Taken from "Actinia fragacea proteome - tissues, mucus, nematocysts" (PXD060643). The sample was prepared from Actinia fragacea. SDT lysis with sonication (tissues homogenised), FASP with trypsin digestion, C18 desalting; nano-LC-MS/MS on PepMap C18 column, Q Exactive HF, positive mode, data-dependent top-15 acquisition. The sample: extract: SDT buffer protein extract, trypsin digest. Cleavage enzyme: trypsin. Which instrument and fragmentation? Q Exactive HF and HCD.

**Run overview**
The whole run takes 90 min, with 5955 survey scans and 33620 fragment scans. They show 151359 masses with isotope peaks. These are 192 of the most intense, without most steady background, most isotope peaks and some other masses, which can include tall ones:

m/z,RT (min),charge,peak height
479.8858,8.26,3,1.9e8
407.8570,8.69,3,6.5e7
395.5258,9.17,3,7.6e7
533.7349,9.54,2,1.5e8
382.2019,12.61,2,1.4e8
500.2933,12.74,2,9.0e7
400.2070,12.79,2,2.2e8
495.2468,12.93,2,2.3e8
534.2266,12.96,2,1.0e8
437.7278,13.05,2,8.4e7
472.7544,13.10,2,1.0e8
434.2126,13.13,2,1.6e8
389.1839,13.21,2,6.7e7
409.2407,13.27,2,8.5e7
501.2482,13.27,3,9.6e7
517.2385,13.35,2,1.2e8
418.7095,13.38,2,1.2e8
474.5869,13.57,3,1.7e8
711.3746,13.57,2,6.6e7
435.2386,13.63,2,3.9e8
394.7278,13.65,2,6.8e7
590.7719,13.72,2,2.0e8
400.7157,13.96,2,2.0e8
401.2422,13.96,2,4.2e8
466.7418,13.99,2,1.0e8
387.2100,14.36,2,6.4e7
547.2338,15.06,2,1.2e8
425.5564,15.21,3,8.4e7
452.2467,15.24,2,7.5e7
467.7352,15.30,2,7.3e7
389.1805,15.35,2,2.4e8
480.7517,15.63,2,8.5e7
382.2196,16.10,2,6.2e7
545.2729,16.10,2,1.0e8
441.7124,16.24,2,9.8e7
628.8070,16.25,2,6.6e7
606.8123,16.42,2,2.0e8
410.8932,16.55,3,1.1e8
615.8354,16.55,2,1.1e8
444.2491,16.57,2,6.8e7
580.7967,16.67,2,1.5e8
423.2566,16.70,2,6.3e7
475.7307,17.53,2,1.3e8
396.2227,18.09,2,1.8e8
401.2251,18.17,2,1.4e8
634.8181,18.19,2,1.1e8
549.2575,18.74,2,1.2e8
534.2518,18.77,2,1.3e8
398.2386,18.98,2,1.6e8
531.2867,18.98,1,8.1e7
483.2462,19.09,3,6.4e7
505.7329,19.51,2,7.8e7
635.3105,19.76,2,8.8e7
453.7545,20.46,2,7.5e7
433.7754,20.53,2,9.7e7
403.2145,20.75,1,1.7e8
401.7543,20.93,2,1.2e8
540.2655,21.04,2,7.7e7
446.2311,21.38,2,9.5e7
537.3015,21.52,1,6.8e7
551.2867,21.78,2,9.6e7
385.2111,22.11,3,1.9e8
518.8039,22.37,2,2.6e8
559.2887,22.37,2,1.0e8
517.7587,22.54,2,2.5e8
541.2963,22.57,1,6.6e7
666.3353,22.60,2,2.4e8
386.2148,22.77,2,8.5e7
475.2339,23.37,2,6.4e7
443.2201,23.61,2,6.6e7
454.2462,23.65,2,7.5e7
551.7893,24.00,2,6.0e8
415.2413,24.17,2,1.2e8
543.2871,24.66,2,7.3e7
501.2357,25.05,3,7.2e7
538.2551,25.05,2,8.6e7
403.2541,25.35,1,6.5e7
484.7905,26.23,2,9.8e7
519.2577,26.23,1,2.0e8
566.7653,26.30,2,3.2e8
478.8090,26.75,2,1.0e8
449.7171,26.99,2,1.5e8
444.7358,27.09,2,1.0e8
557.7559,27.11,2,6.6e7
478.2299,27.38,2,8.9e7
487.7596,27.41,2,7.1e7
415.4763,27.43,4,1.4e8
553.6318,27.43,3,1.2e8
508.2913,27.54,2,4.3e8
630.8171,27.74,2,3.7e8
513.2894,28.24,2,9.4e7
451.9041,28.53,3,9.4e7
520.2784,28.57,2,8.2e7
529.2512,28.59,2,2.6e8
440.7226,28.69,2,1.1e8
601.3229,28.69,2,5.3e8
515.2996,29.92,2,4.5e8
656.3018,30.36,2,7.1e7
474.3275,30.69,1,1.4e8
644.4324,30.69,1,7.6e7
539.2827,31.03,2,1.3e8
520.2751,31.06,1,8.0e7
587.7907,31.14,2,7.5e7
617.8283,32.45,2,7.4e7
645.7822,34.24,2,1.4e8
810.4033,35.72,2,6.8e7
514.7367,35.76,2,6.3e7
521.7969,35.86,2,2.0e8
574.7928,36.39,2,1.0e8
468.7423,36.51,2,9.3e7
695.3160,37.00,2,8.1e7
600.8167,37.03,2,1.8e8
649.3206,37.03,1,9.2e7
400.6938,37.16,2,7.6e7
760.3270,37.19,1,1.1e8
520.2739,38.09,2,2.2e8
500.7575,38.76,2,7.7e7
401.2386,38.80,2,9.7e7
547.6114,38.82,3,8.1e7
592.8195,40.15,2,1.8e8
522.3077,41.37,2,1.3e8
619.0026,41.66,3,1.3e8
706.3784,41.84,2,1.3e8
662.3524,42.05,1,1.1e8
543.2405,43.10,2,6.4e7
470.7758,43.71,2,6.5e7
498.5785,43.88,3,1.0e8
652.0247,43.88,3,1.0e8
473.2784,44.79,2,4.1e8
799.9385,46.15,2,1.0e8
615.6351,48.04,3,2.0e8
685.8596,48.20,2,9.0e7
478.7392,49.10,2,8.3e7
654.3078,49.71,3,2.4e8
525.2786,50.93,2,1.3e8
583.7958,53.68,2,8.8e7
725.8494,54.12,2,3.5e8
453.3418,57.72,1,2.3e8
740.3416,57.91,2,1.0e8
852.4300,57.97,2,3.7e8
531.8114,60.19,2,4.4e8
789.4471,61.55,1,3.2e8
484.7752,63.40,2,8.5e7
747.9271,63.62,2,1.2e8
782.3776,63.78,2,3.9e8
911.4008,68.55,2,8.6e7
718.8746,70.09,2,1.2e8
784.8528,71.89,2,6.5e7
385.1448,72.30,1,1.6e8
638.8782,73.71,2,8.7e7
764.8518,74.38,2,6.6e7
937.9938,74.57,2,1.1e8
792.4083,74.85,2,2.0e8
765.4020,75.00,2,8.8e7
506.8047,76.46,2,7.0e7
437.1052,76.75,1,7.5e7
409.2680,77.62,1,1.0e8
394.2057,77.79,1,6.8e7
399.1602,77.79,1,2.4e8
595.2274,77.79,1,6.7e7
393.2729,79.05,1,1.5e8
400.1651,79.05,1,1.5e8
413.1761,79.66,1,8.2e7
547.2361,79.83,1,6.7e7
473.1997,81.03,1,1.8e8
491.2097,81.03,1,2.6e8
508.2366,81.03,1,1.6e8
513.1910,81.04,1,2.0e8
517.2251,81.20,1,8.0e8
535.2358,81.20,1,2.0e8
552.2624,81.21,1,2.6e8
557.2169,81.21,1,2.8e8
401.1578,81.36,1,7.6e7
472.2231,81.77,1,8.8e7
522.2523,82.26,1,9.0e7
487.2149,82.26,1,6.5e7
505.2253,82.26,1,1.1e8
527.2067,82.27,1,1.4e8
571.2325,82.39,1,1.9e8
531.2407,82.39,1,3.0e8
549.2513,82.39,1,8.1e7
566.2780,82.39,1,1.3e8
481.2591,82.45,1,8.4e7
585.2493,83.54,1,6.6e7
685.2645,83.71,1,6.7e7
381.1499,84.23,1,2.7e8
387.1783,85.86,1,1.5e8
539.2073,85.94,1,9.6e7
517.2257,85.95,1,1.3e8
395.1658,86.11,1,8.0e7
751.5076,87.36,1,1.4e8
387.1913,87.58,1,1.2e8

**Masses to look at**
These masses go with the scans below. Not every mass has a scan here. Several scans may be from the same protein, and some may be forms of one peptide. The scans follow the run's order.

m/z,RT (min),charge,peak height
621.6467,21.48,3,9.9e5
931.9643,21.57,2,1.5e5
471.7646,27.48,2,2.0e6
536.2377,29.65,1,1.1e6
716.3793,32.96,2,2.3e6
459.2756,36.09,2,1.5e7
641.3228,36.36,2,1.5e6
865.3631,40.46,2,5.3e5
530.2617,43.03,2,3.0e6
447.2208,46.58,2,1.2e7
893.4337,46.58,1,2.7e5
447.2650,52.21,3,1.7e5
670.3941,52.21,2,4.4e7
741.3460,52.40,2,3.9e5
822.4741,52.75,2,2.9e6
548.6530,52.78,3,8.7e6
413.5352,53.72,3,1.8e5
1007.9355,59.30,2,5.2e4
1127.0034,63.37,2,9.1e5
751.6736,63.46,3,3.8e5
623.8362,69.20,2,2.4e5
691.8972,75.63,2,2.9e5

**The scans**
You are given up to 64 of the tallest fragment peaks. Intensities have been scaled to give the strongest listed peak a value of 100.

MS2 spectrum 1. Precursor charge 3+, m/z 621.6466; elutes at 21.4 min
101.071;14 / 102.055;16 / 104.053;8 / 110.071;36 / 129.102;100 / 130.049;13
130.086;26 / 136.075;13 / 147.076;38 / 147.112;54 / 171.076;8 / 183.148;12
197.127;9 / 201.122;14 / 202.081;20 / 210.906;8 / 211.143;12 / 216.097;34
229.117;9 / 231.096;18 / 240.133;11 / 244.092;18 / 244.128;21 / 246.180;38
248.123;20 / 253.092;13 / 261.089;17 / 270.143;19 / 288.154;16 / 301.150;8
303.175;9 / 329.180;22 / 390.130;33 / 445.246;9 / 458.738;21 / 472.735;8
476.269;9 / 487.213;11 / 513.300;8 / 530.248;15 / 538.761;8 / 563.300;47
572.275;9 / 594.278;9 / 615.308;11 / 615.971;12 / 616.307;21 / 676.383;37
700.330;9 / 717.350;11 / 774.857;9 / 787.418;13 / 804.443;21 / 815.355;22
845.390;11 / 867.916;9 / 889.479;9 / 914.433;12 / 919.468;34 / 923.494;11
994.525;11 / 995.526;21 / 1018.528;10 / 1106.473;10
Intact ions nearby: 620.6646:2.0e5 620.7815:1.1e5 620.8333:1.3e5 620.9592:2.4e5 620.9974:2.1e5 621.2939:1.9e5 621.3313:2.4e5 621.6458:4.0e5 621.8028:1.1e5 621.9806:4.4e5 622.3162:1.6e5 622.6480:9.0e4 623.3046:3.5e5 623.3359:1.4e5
Potential peptides: {"KENDKTEVDQLSTEVK": "99%"}
Peaks accounted for: 147.112 is y1+; 246.180 is y2+; 476.269 is y4+; 563.300 is y5+; 676.383 is y6+; 804.443 is y7+; 919.468 is y8+; 1018.528 is y9+; 867.916 is y15++; 487.213 is b4+; 615.308 is b5+; 845.390 is b7+; 472.735 is b8++; 530.248 is b9++; 594.278 is b10++; 129.102 is y1-H2O+; 130.086 is y1-NH3+; 787.418 is y7-NH3+; 616.307 is y11-NH3++; 240.133 is b2-H2O+; 615.971 is precursor-NH3+++; 329.180 is int. QLS; 101.071 is immonium Q; 102.055 is immonium E

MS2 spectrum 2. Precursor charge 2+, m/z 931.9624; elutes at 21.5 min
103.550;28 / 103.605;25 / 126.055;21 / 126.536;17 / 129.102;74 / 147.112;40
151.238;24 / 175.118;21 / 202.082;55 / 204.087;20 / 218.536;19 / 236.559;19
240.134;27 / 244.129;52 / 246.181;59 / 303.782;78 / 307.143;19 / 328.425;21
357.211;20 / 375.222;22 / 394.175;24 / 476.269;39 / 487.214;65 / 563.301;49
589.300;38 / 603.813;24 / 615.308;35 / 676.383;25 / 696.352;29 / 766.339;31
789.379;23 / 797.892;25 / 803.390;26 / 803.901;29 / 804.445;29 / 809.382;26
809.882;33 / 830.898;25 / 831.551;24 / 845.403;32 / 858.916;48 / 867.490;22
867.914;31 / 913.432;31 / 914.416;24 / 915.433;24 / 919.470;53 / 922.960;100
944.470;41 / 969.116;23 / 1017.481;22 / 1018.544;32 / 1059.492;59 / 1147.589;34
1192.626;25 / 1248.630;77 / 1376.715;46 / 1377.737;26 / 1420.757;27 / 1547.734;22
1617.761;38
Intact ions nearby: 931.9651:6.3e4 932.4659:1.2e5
The same neutral mass as scan 1, in a different charge state and at about the same time. Recurring here: that scan's y2+, y4+, y5+, y6+, y7+, y8+, y9+ and y15++.
Potential peptides: {"KENDKTEVDQLSTEVK": "90%"}
Peaks accounted for: 147.112 is y1+; 246.181 is y2+; 375.222 is y3+; 476.269 is y4+; 563.301 is y5+; 676.383 is y6+; 804.445 is y7+; 919.470 is y8+; 1018.544 is y9+; 1147.589 is y10+; 1248.630 is y11+; 1376.715 is y12+; 803.390 is y14++; 867.914 is y15++; 487.214 is b4+; 615.308 is b5+; 845.403 is b7+; 944.470 is b8+; 1059.492 is b9+; 1617.761 is b14+; 809.382 is b14++; 858.916 is b15++; 129.102 is y1-H2O+; 357.211 is y3-H2O+; 240.134 is b2-H2O+; 922.960 is precursor-H2O++; 244.129 is int. DK; 809.882 is b14++ isotope

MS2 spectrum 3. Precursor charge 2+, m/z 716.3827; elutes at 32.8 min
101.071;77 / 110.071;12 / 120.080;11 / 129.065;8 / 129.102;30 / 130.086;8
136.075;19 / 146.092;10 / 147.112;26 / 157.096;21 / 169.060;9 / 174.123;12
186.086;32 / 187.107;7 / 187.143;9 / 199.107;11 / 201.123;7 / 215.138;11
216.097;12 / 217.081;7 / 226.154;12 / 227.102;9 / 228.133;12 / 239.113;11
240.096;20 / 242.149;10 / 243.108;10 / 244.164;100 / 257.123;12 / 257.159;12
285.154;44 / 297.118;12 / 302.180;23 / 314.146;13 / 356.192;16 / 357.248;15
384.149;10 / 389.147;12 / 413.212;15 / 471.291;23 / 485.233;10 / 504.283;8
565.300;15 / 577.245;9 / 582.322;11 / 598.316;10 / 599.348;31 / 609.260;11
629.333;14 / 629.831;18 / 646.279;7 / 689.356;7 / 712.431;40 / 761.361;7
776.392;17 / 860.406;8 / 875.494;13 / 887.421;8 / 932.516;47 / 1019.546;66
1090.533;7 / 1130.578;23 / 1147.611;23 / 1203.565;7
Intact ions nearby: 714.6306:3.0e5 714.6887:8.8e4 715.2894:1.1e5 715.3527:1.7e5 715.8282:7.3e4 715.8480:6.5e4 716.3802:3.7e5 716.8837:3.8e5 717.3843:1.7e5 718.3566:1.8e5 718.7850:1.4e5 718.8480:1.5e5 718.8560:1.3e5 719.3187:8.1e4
Potential peptides: {"VGQQSGYIQNLPK": "99%"}
Peaks accounted for: 147.112 is y1+; 244.164 is y2+; 357.248 is y3+; 471.291 is y4+; 599.348 is y5+; 712.431 is y6+; 875.494 is y7+; 932.516 is y8+; 1019.546 is y9+; 1147.611 is y10+; 157.096 is b2+; 285.154 is b3+; 413.212 is b4+; 130.086 is y1-NH3+; 226.154 is y2-H2O+; 582.322 is y5-NH3+; 1130.578 is y10-NH3+; 565.300 is y10-H2O++; 629.333 is y11-H2O++; 129.102 is a2+; 257.159 is a3+; 186.086 is int. GQ; 216.097 is int. QS; 228.133 is int. NL; 242.149 is int. IQ; 243.108 is int. QN; 257.123 is int. QQ; 314.146 is int. GQQ; 356.192 is int. IQN; 101.071 is immonium Q; 136.075 is immonium Y; 629.831 is y11-H2O++ isotope

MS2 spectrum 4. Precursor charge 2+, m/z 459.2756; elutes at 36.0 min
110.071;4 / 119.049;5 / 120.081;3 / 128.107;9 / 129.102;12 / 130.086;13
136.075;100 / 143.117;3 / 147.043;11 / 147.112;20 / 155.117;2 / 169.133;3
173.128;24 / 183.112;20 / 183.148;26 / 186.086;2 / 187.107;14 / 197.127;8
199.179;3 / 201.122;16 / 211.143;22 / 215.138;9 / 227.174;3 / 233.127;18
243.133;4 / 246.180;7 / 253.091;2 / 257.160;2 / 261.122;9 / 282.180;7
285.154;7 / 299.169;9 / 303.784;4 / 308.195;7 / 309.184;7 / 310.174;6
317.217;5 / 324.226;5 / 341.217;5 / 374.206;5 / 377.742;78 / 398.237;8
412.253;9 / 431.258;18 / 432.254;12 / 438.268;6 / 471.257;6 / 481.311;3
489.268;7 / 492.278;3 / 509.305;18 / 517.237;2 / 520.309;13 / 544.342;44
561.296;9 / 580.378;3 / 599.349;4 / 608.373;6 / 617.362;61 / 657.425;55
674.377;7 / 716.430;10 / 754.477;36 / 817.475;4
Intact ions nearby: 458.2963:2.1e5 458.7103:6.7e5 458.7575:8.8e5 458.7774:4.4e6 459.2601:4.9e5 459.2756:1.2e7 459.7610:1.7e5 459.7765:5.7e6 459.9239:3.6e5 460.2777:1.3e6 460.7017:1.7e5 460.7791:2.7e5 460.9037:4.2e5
Potential peptides: {"YPLINAVK": "99%"}
Peaks accounted for: 147.112 is y1+; 246.180 is y2+; 317.217 is y3+; 431.258 is y4+; 544.342 is y5+; 657.425 is y6+; 754.477 is y7+; 377.742 is y7++; 261.122 is b2+; 374.206 is b3+; 129.102 is y1-H2O+; 130.086 is y1-NH3+; 233.127 is a2+; 183.148 is int. PL-CO; 186.086 is int. NA; 199.179 is int. LI-CO; 211.143 is int. PL; 227.174 is int. LI; 285.154 is int. NAV; 299.169 is int. INA; 324.226 is int. PLI; 341.217 is int. LIN; 398.237 is int. INAV; 412.253 is int. LINA; 438.268 is int. PLIN; 509.305 is int. PLINA; 608.373 is int. PLINAV; 136.075 is immonium Y

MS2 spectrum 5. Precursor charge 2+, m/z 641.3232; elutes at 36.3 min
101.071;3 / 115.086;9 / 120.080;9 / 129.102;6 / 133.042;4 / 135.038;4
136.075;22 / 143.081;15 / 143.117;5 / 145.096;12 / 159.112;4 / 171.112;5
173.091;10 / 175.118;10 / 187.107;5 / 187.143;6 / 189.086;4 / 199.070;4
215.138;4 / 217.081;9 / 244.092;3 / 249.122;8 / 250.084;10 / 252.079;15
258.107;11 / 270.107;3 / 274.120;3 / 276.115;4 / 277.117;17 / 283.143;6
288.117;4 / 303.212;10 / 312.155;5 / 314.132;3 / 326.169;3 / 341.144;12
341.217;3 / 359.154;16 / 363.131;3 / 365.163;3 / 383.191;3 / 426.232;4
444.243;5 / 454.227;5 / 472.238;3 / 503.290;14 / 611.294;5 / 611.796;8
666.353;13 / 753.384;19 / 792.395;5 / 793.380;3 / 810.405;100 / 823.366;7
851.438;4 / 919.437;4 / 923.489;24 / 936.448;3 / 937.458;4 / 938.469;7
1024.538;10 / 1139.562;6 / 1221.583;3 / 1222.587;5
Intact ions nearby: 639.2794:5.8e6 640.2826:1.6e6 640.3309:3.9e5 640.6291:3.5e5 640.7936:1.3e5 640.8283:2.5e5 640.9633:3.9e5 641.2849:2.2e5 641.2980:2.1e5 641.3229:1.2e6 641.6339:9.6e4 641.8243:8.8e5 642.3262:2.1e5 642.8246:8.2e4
Potential peptides: {"AADTLGSYGSLAR": "99%"}
Peaks accounted for: 175.118 is y1+; 503.290 is y5+; 666.353 is y6+; 753.384 is y7+; 810.405 is y8+; 923.489 is y9+; 1024.538 is y10+; 1139.562 is y11+; 143.081 is b2+; 258.107 is b3+; 359.154 is b4+; 472.238 is b5+; 792.395 is y8-H2O+; 793.380 is y8-NH3+; 341.144 is b4-H2O+; 454.227 is b5-H2O+; 115.086 is a2+; 444.243 is a5+; 143.117 is int. LG-CO; 171.112 is int. LG; 187.143 is int. TL-CO; 189.086 is int. DT-CO; 199.070 is int. DT-H2O; 215.138 is int. TL; 217.081 is int. DT; 270.107 is int. ADT-H2O; 288.117 is int. ADT; 136.075 is immonium Y

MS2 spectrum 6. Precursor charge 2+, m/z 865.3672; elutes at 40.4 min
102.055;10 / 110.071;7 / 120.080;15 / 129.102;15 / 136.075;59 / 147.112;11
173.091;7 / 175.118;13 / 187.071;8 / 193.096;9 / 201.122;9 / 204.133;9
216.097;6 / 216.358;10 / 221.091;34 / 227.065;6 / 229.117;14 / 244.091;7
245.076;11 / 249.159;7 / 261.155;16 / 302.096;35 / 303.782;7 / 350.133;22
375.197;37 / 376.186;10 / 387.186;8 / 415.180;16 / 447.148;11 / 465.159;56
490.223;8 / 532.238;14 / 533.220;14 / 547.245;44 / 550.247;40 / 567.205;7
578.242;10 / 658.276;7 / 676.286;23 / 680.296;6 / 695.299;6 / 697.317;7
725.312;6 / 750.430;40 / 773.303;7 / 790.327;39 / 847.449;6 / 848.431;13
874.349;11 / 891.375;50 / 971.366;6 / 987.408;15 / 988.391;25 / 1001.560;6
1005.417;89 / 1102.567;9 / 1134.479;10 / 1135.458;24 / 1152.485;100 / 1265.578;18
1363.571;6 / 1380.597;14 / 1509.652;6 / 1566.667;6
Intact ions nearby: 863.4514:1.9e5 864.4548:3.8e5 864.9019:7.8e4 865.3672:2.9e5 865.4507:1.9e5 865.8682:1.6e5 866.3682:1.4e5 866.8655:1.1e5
Potential peptides: {"YGEDLFNTNEGDNGGK": "99%"}
Peaks accounted for: 147.112 is y1+; 204.133 is y2+; 261.155 is y3+; 375.197 is y4+; 490.223 is y5+; 547.245 is y6+; 676.286 is y7+; 790.327 is y8+; 891.375 is y9+; 1005.417 is y10+; 1152.485 is y11+; 1265.578 is y12+; 1380.597 is y13+; 1566.667 is y15+; 221.091 is b2+; 350.133 is b3+; 465.159 is b4+; 578.242 is b5+; 725.312 is b6+; 129.102 is y1-H2O+; 658.276 is y7-H2O+; 773.303 is y8-NH3+; 874.349 is y9-NH3+; 987.408 is y10-H2O+; 988.391 is y10-NH3+; 1134.479 is y11-H2O+; 1135.458 is y11-NH3+; 1363.571 is y13-NH3+; 447.148 is b4-H2O+; 193.096 is a2+; 550.247 is a5+; 697.317 is a6+; 187.071 is int. GE; 201.122 is int. DL-CO; 216.097 is int. NT; 227.065 is int. ED-H2O; 229.117 is int. DL; 244.091 is int. NE; 245.076 is int. ED; 302.096 is int. GED; 376.186 is int. DLF; 415.180 is int. GEDL; 102.055 is immonium E; 120.080 is immonium F; 136.075 is immonium Y

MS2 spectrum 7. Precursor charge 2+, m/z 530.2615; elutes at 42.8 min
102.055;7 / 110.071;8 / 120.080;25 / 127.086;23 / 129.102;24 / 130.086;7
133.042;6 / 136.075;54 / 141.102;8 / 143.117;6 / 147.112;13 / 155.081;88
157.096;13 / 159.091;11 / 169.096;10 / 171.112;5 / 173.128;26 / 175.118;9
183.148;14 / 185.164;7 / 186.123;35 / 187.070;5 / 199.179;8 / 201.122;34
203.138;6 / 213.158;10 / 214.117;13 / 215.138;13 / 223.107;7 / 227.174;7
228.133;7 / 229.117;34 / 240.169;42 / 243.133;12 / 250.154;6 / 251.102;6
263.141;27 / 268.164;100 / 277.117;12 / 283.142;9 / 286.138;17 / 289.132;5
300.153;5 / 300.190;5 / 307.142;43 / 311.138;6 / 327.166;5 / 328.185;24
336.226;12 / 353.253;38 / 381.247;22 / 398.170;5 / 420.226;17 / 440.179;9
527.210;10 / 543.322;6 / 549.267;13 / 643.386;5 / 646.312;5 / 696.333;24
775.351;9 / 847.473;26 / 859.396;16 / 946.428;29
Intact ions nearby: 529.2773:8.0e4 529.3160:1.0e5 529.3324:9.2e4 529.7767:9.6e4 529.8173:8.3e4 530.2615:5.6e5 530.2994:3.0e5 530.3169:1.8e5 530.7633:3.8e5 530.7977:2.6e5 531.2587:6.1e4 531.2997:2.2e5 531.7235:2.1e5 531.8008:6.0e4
Potential peptides: {"ISYFEIC[Carbamidomethyl]K": "99%"}
Peaks accounted for: 147.112 is y1+; 307.142 is y2+; 420.226 is y3+; 549.267 is y4+; 696.333 is y5+; 859.396 is y6+; 946.428 is y7+; 201.122 is b2+; 129.102 is y1-H2O+; 130.086 is y1-NH3+; 289.132 is y2-H2O+; 173.128 is a2+; 398.170 is int. SYF; 440.179 is int. YFE; 527.210 is int. SYFE; 102.055 is immonium E; 120.080 is immonium F; 133.042 is immonium C(cam); 136.075 is immonium Y

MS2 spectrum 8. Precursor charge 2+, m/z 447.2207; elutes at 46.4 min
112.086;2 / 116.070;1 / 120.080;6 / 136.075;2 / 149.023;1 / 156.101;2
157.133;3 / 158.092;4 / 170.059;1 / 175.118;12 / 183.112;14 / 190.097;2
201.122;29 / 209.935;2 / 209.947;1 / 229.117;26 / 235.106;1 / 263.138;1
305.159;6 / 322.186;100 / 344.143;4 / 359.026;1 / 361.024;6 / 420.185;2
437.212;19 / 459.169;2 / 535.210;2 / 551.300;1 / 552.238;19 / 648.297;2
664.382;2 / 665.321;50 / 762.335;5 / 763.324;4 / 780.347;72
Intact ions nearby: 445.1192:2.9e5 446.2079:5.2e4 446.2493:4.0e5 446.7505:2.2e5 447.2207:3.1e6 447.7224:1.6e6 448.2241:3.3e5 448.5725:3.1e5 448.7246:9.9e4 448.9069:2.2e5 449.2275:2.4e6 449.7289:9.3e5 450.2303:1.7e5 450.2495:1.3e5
Potential peptides: {"IDLDDFR": "99%"}
Peaks accounted for: 175.118 is y1+; 322.186 is y2+; 437.212 is y3+; 552.238 is y4+; 665.321 is y5+; 780.347 is y6+; 229.117 is b2+; 158.092 is y1-NH3+; 305.159 is y2-NH3+; 420.185 is y3-NH3+; 535.210 is y4-NH3+; 648.297 is y5-NH3+; 762.335 is y6-H2O+; 763.324 is y6-NH3+; 201.122 is a2+; 344.143 is int. DLD; 459.169 is int. DLDD; 112.086 is immonium R-NH3; 120.080 is immonium F

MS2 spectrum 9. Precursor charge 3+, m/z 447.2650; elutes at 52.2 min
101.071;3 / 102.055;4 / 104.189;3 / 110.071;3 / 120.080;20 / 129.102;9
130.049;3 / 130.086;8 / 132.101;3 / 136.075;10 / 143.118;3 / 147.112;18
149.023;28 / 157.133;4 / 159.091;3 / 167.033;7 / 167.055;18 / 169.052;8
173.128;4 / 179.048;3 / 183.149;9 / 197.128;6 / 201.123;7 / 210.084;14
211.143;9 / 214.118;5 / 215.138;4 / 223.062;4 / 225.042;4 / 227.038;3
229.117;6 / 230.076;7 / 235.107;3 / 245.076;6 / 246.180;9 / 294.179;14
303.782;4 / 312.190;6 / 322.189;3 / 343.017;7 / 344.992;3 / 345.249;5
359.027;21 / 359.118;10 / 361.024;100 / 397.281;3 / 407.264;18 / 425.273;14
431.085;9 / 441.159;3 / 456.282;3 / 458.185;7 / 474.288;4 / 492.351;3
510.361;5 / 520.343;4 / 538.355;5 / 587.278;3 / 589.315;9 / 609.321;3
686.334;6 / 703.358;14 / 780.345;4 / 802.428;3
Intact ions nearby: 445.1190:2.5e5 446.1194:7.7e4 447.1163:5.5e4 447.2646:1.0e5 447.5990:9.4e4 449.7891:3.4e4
Potential peptides: {"LPLTIVNDEVVK": "98%"}
Peaks accounted for: 147.112 is y1+; 246.180 is y2+; 345.249 is y3+; 173.128 is y3++; 474.288 is y4+; 589.315 is y5+; 703.358 is y6+; 802.428 is y7+; 211.143 is b2+; 425.273 is b4+; 538.355 is b5+; 129.102 is y1-H2O+; 130.086 is y1-NH3+; 456.282 is y4-H2O+; 686.334 is y6-NH3+; 407.264 is b4-H2O+; 520.343 is b5-H2O+; 183.149 is a2+; 397.281 is a4+; 510.361 is a5+; 294.179 is int. PLT-H2O; 312.190 is int. PLT; 359.118 is int. NDE; 458.185 is int. VNDE; 102.055 is immonium E

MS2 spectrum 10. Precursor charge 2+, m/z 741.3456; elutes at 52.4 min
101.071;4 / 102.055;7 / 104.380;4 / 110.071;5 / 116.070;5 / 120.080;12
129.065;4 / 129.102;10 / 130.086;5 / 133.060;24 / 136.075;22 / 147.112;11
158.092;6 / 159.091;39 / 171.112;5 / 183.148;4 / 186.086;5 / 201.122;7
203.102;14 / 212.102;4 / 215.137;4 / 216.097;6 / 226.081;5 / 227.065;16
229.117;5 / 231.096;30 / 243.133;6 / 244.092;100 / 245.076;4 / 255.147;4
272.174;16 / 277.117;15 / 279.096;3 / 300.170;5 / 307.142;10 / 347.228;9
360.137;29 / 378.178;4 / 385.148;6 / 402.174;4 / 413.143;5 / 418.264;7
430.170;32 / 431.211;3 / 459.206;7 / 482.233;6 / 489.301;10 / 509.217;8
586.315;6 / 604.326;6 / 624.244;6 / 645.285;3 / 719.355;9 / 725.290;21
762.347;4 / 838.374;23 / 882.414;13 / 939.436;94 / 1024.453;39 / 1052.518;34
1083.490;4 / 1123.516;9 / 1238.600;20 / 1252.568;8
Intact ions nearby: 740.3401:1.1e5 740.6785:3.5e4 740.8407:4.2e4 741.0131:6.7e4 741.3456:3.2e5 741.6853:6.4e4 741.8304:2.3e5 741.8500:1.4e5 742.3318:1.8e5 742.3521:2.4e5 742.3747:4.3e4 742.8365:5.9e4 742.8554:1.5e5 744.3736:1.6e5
Potential peptides: {"DQWIGYDDAASLK": "99%"}
Peaks accounted for: 147.112 is y1+; 347.228 is y3+; 418.264 is y4+; 489.301 is y5+; 604.326 is y6+; 719.355 is y7+; 882.414 is y8+; 939.436 is y9+; 1052.518 is y10+; 1238.600 is y11+; 244.092 is b2+; 430.170 is b3+; 129.102 is y1-H2O+; 130.086 is y1-NH3+; 586.315 is y6-H2O+; 226.081 is b2-H2O+; 227.065 is b2-NH3+; 413.143 is b3-NH3+; 216.097 is a2+; 402.174 is a3+; 171.112 is int. IG; 201.122 is int. SL; 272.174 is int. WI-CO; 279.096 is int. YD; 300.170 is int. WI; 101.071 is immonium Q; 136.075 is immonium Y; 159.091 is immonium W

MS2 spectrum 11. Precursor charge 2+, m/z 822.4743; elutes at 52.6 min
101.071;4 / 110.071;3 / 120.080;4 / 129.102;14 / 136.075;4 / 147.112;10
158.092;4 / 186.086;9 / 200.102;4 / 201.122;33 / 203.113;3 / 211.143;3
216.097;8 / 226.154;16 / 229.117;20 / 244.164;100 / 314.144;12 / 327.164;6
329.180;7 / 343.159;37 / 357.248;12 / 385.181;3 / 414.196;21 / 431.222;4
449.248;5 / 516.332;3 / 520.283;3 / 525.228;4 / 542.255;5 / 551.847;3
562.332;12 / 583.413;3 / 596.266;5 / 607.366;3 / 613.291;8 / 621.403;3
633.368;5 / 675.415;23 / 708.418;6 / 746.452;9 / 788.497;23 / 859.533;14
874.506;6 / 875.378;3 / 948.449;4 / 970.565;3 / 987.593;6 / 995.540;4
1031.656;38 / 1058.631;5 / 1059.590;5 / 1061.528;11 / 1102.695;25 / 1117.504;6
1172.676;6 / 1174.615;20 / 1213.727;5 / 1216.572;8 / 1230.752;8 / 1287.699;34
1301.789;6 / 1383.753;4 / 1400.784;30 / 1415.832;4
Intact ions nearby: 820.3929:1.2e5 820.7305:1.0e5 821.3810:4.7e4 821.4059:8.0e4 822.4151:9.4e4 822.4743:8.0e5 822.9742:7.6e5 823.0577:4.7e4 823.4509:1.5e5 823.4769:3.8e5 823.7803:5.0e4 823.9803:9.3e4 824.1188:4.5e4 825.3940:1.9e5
Potential peptides: {"DINAQAPTHLLIIPK": "99%"}
Peaks accounted for: 147.112 is y1+; 244.164 is y2+; 357.248 is y3+; 583.413 is y5+; 1031.656 is y9+; 516.332 is y9++; 1102.695 is y10+; 551.847 is y10++; 1230.752 is y11+; 1301.789 is y12+; 1415.832 is y13+; 708.418 is y13++; 229.117 is b2+; 343.159 is b3+; 414.196 is b4+; 542.255 is b5+; 613.291 is b6+; 948.449 is b9+; 1061.528 is b10+; 1174.615 is b11+; 1287.699 is b12+; 1400.784 is b13+; 129.102 is y1-H2O+; 226.154 is y2-H2O+; 1213.727 is y11-NH3+; 607.366 is y11-NH3++; 525.228 is b5-NH3+; 596.266 is b6-NH3+; 1383.753 is b13-NH3+; 201.122 is a2+; 158.092 is int. NA-CO; 186.086 is int. NA; 200.102 is int. AQ; 211.143 is int. IP; 314.144 is int. NAQ; 385.181 is int. NAQA; 449.248 is int. PTHL; 562.332 is int. PTHLL; 675.415 is int. PTHLLI; 101.071 is immonium Q; 110.071 is immonium H

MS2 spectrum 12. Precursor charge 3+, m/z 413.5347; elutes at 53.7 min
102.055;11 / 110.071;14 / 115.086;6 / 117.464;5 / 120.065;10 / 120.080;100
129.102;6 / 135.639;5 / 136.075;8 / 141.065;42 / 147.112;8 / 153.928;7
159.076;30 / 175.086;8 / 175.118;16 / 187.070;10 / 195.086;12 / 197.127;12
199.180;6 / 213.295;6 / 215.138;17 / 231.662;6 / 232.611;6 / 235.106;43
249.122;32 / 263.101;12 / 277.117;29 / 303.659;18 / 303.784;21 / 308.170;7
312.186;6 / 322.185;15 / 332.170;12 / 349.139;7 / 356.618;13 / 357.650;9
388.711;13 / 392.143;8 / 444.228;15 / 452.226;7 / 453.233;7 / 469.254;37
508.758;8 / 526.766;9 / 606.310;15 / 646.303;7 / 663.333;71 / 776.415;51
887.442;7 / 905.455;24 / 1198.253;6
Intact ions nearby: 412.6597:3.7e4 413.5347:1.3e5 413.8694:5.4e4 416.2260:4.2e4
Potential peptides: {"ADFEIGHFFR": "99%"}
Peaks accounted for: 175.118 is y1+; 322.185 is y2+; 469.254 is y3+; 606.310 is y4+; 303.659 is y4++; 663.333 is y5+; 332.170 is y5++; 776.415 is y6+; 388.711 is y6++; 905.455 is y7+; 453.233 is y7++; 526.766 is y8++; 187.070 is b2+; 452.226 is y3-NH3+; 646.303 is y5-NH3+; 887.442 is y7-H2O+; 444.228 is y7-H2O++; 159.076 is a2+; 195.086 is int. GH; 235.106 is int. DF-CO; 249.122 is int. FE-CO; 263.101 is int. DF; 277.117 is int. FE; 308.170 is int. IGH; 392.143 is int. DFE; 102.055 is immonium E; 110.071 is immonium H; 120.080 is immonium F

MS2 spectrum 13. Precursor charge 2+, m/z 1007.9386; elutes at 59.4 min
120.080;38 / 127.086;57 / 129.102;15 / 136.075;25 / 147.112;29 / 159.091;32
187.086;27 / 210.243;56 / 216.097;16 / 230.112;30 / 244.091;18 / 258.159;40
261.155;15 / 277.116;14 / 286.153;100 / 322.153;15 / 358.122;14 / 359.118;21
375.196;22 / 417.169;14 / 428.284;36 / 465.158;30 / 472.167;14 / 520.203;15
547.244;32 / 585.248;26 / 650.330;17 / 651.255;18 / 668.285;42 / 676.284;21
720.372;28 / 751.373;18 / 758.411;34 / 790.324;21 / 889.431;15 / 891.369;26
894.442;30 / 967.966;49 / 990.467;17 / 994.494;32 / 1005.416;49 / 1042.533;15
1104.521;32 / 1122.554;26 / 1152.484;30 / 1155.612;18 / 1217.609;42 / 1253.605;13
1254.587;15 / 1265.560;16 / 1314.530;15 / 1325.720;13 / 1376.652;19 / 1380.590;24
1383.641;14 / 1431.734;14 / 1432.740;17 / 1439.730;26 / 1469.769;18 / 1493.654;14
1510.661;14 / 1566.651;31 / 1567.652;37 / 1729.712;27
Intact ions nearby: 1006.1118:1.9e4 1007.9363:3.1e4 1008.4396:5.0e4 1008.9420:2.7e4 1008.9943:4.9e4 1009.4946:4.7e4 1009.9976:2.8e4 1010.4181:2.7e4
Relative to scan 6, the neutral mass is about 285.14 Da heavier. Recurring here: scan 6's y7+, y8+, y9+, y10+, y11+, y12+, y13+ and y15+.
Potential peptides: {"VWYGEDLFNTNEGDNGGK": "99%"}
Peaks accounted for: 147.112 is y1+; 261.155 is y3+; 375.196 is y4+; 547.244 is y6+; 676.284 is y7+; 790.324 is y8+; 891.369 is y9+; 1005.416 is y10+; 1152.484 is y11+; 1265.560 is y12+; 1380.590 is y13+; 1566.651 is y15+; 1729.712 is y16+; 286.153 is b2+; 129.102 is y1-H2O+; 258.159 is a2+; 465.158 is int. YGED; 120.080 is immonium F; 136.075 is immonium Y; 159.091 is immonium W; 1567.652 is y15+ isotope

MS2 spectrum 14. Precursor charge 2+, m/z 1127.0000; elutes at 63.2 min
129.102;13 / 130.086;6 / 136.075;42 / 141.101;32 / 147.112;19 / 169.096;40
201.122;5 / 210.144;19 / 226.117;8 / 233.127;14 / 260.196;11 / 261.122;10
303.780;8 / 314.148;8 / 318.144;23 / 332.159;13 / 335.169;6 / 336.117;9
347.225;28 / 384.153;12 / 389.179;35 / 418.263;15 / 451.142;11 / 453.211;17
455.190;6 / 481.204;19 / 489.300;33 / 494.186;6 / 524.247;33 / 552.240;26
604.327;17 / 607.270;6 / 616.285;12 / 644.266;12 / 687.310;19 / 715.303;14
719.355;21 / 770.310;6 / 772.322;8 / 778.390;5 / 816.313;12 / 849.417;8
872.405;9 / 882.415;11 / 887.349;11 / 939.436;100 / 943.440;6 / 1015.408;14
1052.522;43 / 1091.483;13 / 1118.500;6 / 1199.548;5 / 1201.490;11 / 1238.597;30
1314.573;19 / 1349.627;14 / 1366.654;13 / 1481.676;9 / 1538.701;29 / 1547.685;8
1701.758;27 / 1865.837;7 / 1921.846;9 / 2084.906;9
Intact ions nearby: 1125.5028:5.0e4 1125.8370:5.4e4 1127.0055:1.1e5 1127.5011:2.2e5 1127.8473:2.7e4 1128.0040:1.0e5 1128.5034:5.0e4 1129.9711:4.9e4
Against scan 10, this peptide measures about 771.31 Da heavier. Recurring here: scan 10's y4+, y5+, y6+, y7+, y8+, y9+, y10+ and y11+. Moved by the same mass: that scan's b2+ to 1015.408 (b9+ here), b3+ to 1201.490 (b10+ here).
Potential peptides: {"APYGYYGDQWIGYDDAASLK": "90%"}
Peaks accounted for: 147.112 is y1+; 260.196 is y2+; 347.225 is y3+; 418.263 is y4+; 489.300 is y5+; 604.327 is y6+; 719.355 is y7+; 882.415 is y8+; 939.436 is y9+; 1052.522 is y10+; 1238.597 is y11+; 1366.654 is y12+; 1481.676 is y13+; 1538.701 is y14+; 1701.758 is y15+; 1921.846 is y17+; 2084.906 is y18+; 1091.483 is y19++; 169.096 is b2+; 332.159 is b3+; 389.179 is b4+; 552.240 is b5+; 715.303 is b6+; 772.322 is b7+; 887.349 is b8+; 1015.408 is b9+; 1201.490 is b10+; 1314.573 is b11+; 129.102 is y1-H2O+; 130.086 is y1-NH3+; 1349.627 is y12-NH3+; 314.148 is b3-H2O+; 141.101 is a2+; 524.247 is a5+; 687.310 is a6+; 201.122 is int. SL; 233.127 is int. PY-CO; 261.122 is int. PY; 318.144 is int. PYG; 336.117 is int. YGD; 384.153 is int. YGY; 451.142 is int. GYDD; 481.204 is int. PYGY; 644.266 is int. PYGYY; 136.075 is immonium Y

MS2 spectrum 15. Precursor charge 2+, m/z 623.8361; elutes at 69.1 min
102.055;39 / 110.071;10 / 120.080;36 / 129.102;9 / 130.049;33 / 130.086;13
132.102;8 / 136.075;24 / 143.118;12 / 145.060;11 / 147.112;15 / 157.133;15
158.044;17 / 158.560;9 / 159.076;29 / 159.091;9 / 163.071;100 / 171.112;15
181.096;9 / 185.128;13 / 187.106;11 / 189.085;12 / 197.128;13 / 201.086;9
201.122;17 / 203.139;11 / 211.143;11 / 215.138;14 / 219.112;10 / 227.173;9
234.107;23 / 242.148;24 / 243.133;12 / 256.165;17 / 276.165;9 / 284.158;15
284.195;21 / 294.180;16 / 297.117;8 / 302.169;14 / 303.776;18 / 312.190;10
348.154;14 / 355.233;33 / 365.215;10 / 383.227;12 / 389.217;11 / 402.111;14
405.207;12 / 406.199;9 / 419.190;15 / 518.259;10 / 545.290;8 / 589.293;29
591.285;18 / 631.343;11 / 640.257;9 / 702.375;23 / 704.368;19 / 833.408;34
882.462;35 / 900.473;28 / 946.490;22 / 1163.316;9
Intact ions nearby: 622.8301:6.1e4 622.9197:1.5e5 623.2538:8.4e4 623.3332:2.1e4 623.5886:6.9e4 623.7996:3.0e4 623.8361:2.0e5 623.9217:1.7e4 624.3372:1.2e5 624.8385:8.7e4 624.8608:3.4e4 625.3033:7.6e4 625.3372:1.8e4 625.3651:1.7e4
Potential peptides: {"IGIAFEAPTIASG": "99%"}
Peaks accounted for: 163.071 is y2+; 234.107 is y3+; 545.290 is y6+; 171.112 is b2+; 284.195 is b3+; 355.233 is b4+; 631.343 is b6+; 702.375 is b7+; 900.473 is b9+; 145.060 is y2-H2O+; 882.462 is b9-H2O+; 143.118 is a2+; 242.148 is int. GIA; 294.180 is int. PTI-H2O; 312.190 is int. PTI; 348.154 is int. AFE; 383.227 is int. APTI; 389.217 is int. GIAF; 419.190 is int. AFEA; 102.055 is immonium E; 120.080 is immonium F

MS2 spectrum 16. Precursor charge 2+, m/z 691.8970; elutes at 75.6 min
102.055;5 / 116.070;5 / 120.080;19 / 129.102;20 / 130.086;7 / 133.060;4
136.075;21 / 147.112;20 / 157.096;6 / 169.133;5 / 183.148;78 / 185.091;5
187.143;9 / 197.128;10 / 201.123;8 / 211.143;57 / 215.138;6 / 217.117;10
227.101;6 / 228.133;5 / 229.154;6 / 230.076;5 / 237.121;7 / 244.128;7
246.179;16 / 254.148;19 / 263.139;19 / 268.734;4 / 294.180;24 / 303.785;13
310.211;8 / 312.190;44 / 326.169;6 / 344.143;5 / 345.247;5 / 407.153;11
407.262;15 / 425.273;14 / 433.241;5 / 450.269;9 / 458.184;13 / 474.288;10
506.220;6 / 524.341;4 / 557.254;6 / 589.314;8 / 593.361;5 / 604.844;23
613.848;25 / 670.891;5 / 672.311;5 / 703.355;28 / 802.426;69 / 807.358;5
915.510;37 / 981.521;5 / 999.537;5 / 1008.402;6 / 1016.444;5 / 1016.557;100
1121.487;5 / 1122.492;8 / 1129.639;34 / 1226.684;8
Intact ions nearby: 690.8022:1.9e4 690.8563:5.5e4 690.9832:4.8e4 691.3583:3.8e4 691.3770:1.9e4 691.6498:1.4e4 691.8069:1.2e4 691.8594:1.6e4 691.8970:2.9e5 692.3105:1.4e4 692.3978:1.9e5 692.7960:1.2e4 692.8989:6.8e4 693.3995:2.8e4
Relative to scan 9, this peptide measures about 43.01 Da heavier. Recurring here: that scan's y1+, y2+, y3+, y4+, y5+, y6+ and y7+. Moved by the same mass: scan 9's b2+ to 254.148.
Potential peptides: {"[Carbamyl]-LPLTIVNDEVVK": "85%"}
Peaks accounted for: 147.112 is y1+; 246.179 is y2+; 345.247 is y3+; 474.288 is y4+; 589.314 is y5+; 703.355 is y6+; 802.426 is y7+; 915.510 is y8+; 1016.557 is y9+; 1129.639 is y10+; 1226.684 is y11+; 613.848 is y11++; 157.096 is b1+; 254.148 is b2+; 130.086 is y1-NH3+; 229.154 is y2-NH3+; 999.537 is y9-NH3+; 604.844 is y11-H2O++; 450.269 is b4-H2O+; 129.102 is a1+; 183.148 is int. PL-CO; 187.143 is int. LT-CO; 197.128 is int. LT-H2O; 211.143 is int. PL; 215.138 is int. LT; 230.076 is int. ND; 294.180 is int. PLT-H2O; 312.190 is int. PLT; 344.143 is int. DEV; 425.273 is int. PLTI; 458.184 is int. VNDE; 524.341 is int. PLTIV; 102.055 is immonium E

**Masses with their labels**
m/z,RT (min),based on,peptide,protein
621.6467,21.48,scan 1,KENDKTEVDQLSTEVK,Nucleosome assembly protein 1-like 1 (A0A6P8J4J7)
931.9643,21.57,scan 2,KENDKTEVDQLSTEVK,Nucleosome assembly protein 1-like 1 (A0A6P8J4J7)
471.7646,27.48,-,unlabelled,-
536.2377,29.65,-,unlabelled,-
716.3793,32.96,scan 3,VGQQSGYIQNLPK,Nucleosome assembly protein 1-like 1 (A0A6P8J4J7)
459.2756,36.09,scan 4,YPLINAVK,Acidic mammalian chitinase-like (A0A6P8HE76)
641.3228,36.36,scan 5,AADTLGSYGSLAR,Proteasome subunit beta (A0A6P8J431)
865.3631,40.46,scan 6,YGEDLFNTNEGDNGGK,Uncharacterized protein LOC116294986 (A0A6P8HTI4)
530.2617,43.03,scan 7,ISYFEIC[Carbamidomethyl]K,Acidic mammalian chitinase-like (A0A6P8HE76)
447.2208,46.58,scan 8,IDLDDFR,Acidic mammalian chitinase-like (A0A6P8HE76)
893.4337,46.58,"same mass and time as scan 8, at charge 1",IDLDDFR,Acidic mammalian chitinase-like (A0A6P8HE76)
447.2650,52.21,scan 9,LPLTIVNDEVVK,Acidic mammalian chitinase-like (A0A6P8HE76)
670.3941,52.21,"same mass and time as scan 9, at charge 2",LPLTIVNDEVVK,Acidic mammalian chitinase-like (A0A6P8HE76)
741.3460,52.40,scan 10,DQWIGYDDAASLK,Acidic mammalian chitinase-like (A0A6P8HE76)
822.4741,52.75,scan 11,DINAQAPTHLLIIPK,Histidine triad nucleotide-binding protein 1-like (A0A6P8IH83)
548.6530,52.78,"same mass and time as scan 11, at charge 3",DINAQAPTHLLIIPK,Histidine triad nucleotide-binding protein 1-like (A0A6P8IH83)
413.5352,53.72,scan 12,ADFEIGHFFR,Nucleosome assembly protein 1-like 1 (A0A6P8J4J7)
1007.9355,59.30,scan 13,VWYGEDLFNTNEGDNGGK,Uncharacterized protein LOC116294986 (A0A6P8HTI4)
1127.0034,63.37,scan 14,APYGYYGDQWIGYDDAASLK,Acidic mammalian chitinase-like (A0A6P8HE76)
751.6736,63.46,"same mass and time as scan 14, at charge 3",APYGYYGDQWIGYDDAASLK,Acidic mammalian chitinase-like (A0A6P8HE76)
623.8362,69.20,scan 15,IGIAFEAPTIASG,Proteasome subunit beta (A0A6P8J431)
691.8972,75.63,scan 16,[Carbamyl]-LPLTIVNDEVVK,Acidic mammalian chitinase-like (A0A6P8HE76)

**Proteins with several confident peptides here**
- Scans 1, 2, 3 and 12: 3 peptides of Nucleosome assembly protein 1-like 1 (LOC116308635, A0A6P8J4J7, Actinia tenebrosa). These scans cover residues 47-59, 141-156 and 346-355 of its 414 residues.
- Scans 4, 7, 8, 9, 10, 14 and 16: 6 peptides of Acidic mammalian chitinase-like (LOC116288316, A0A6P8HE76, Actinia tenebrosa). These scans cover residues 299-338, 358-364 and 372-379 of its 428 residues.
- Scans 5 and 15: 2 peptides of Proteasome subunit beta (LOC116306406, A0A6P8J431, Actinia tenebrosa). These scans cover residues 66-78 and 171-183 of its 262 residues.
- Scans 6 and 13: 2 peptides of Uncharacterized protein LOC116294986 (LOC116294986, A0A6P8HTI4, Actinia tenebrosa). These scans cover residues 160-177 of its 187 residues.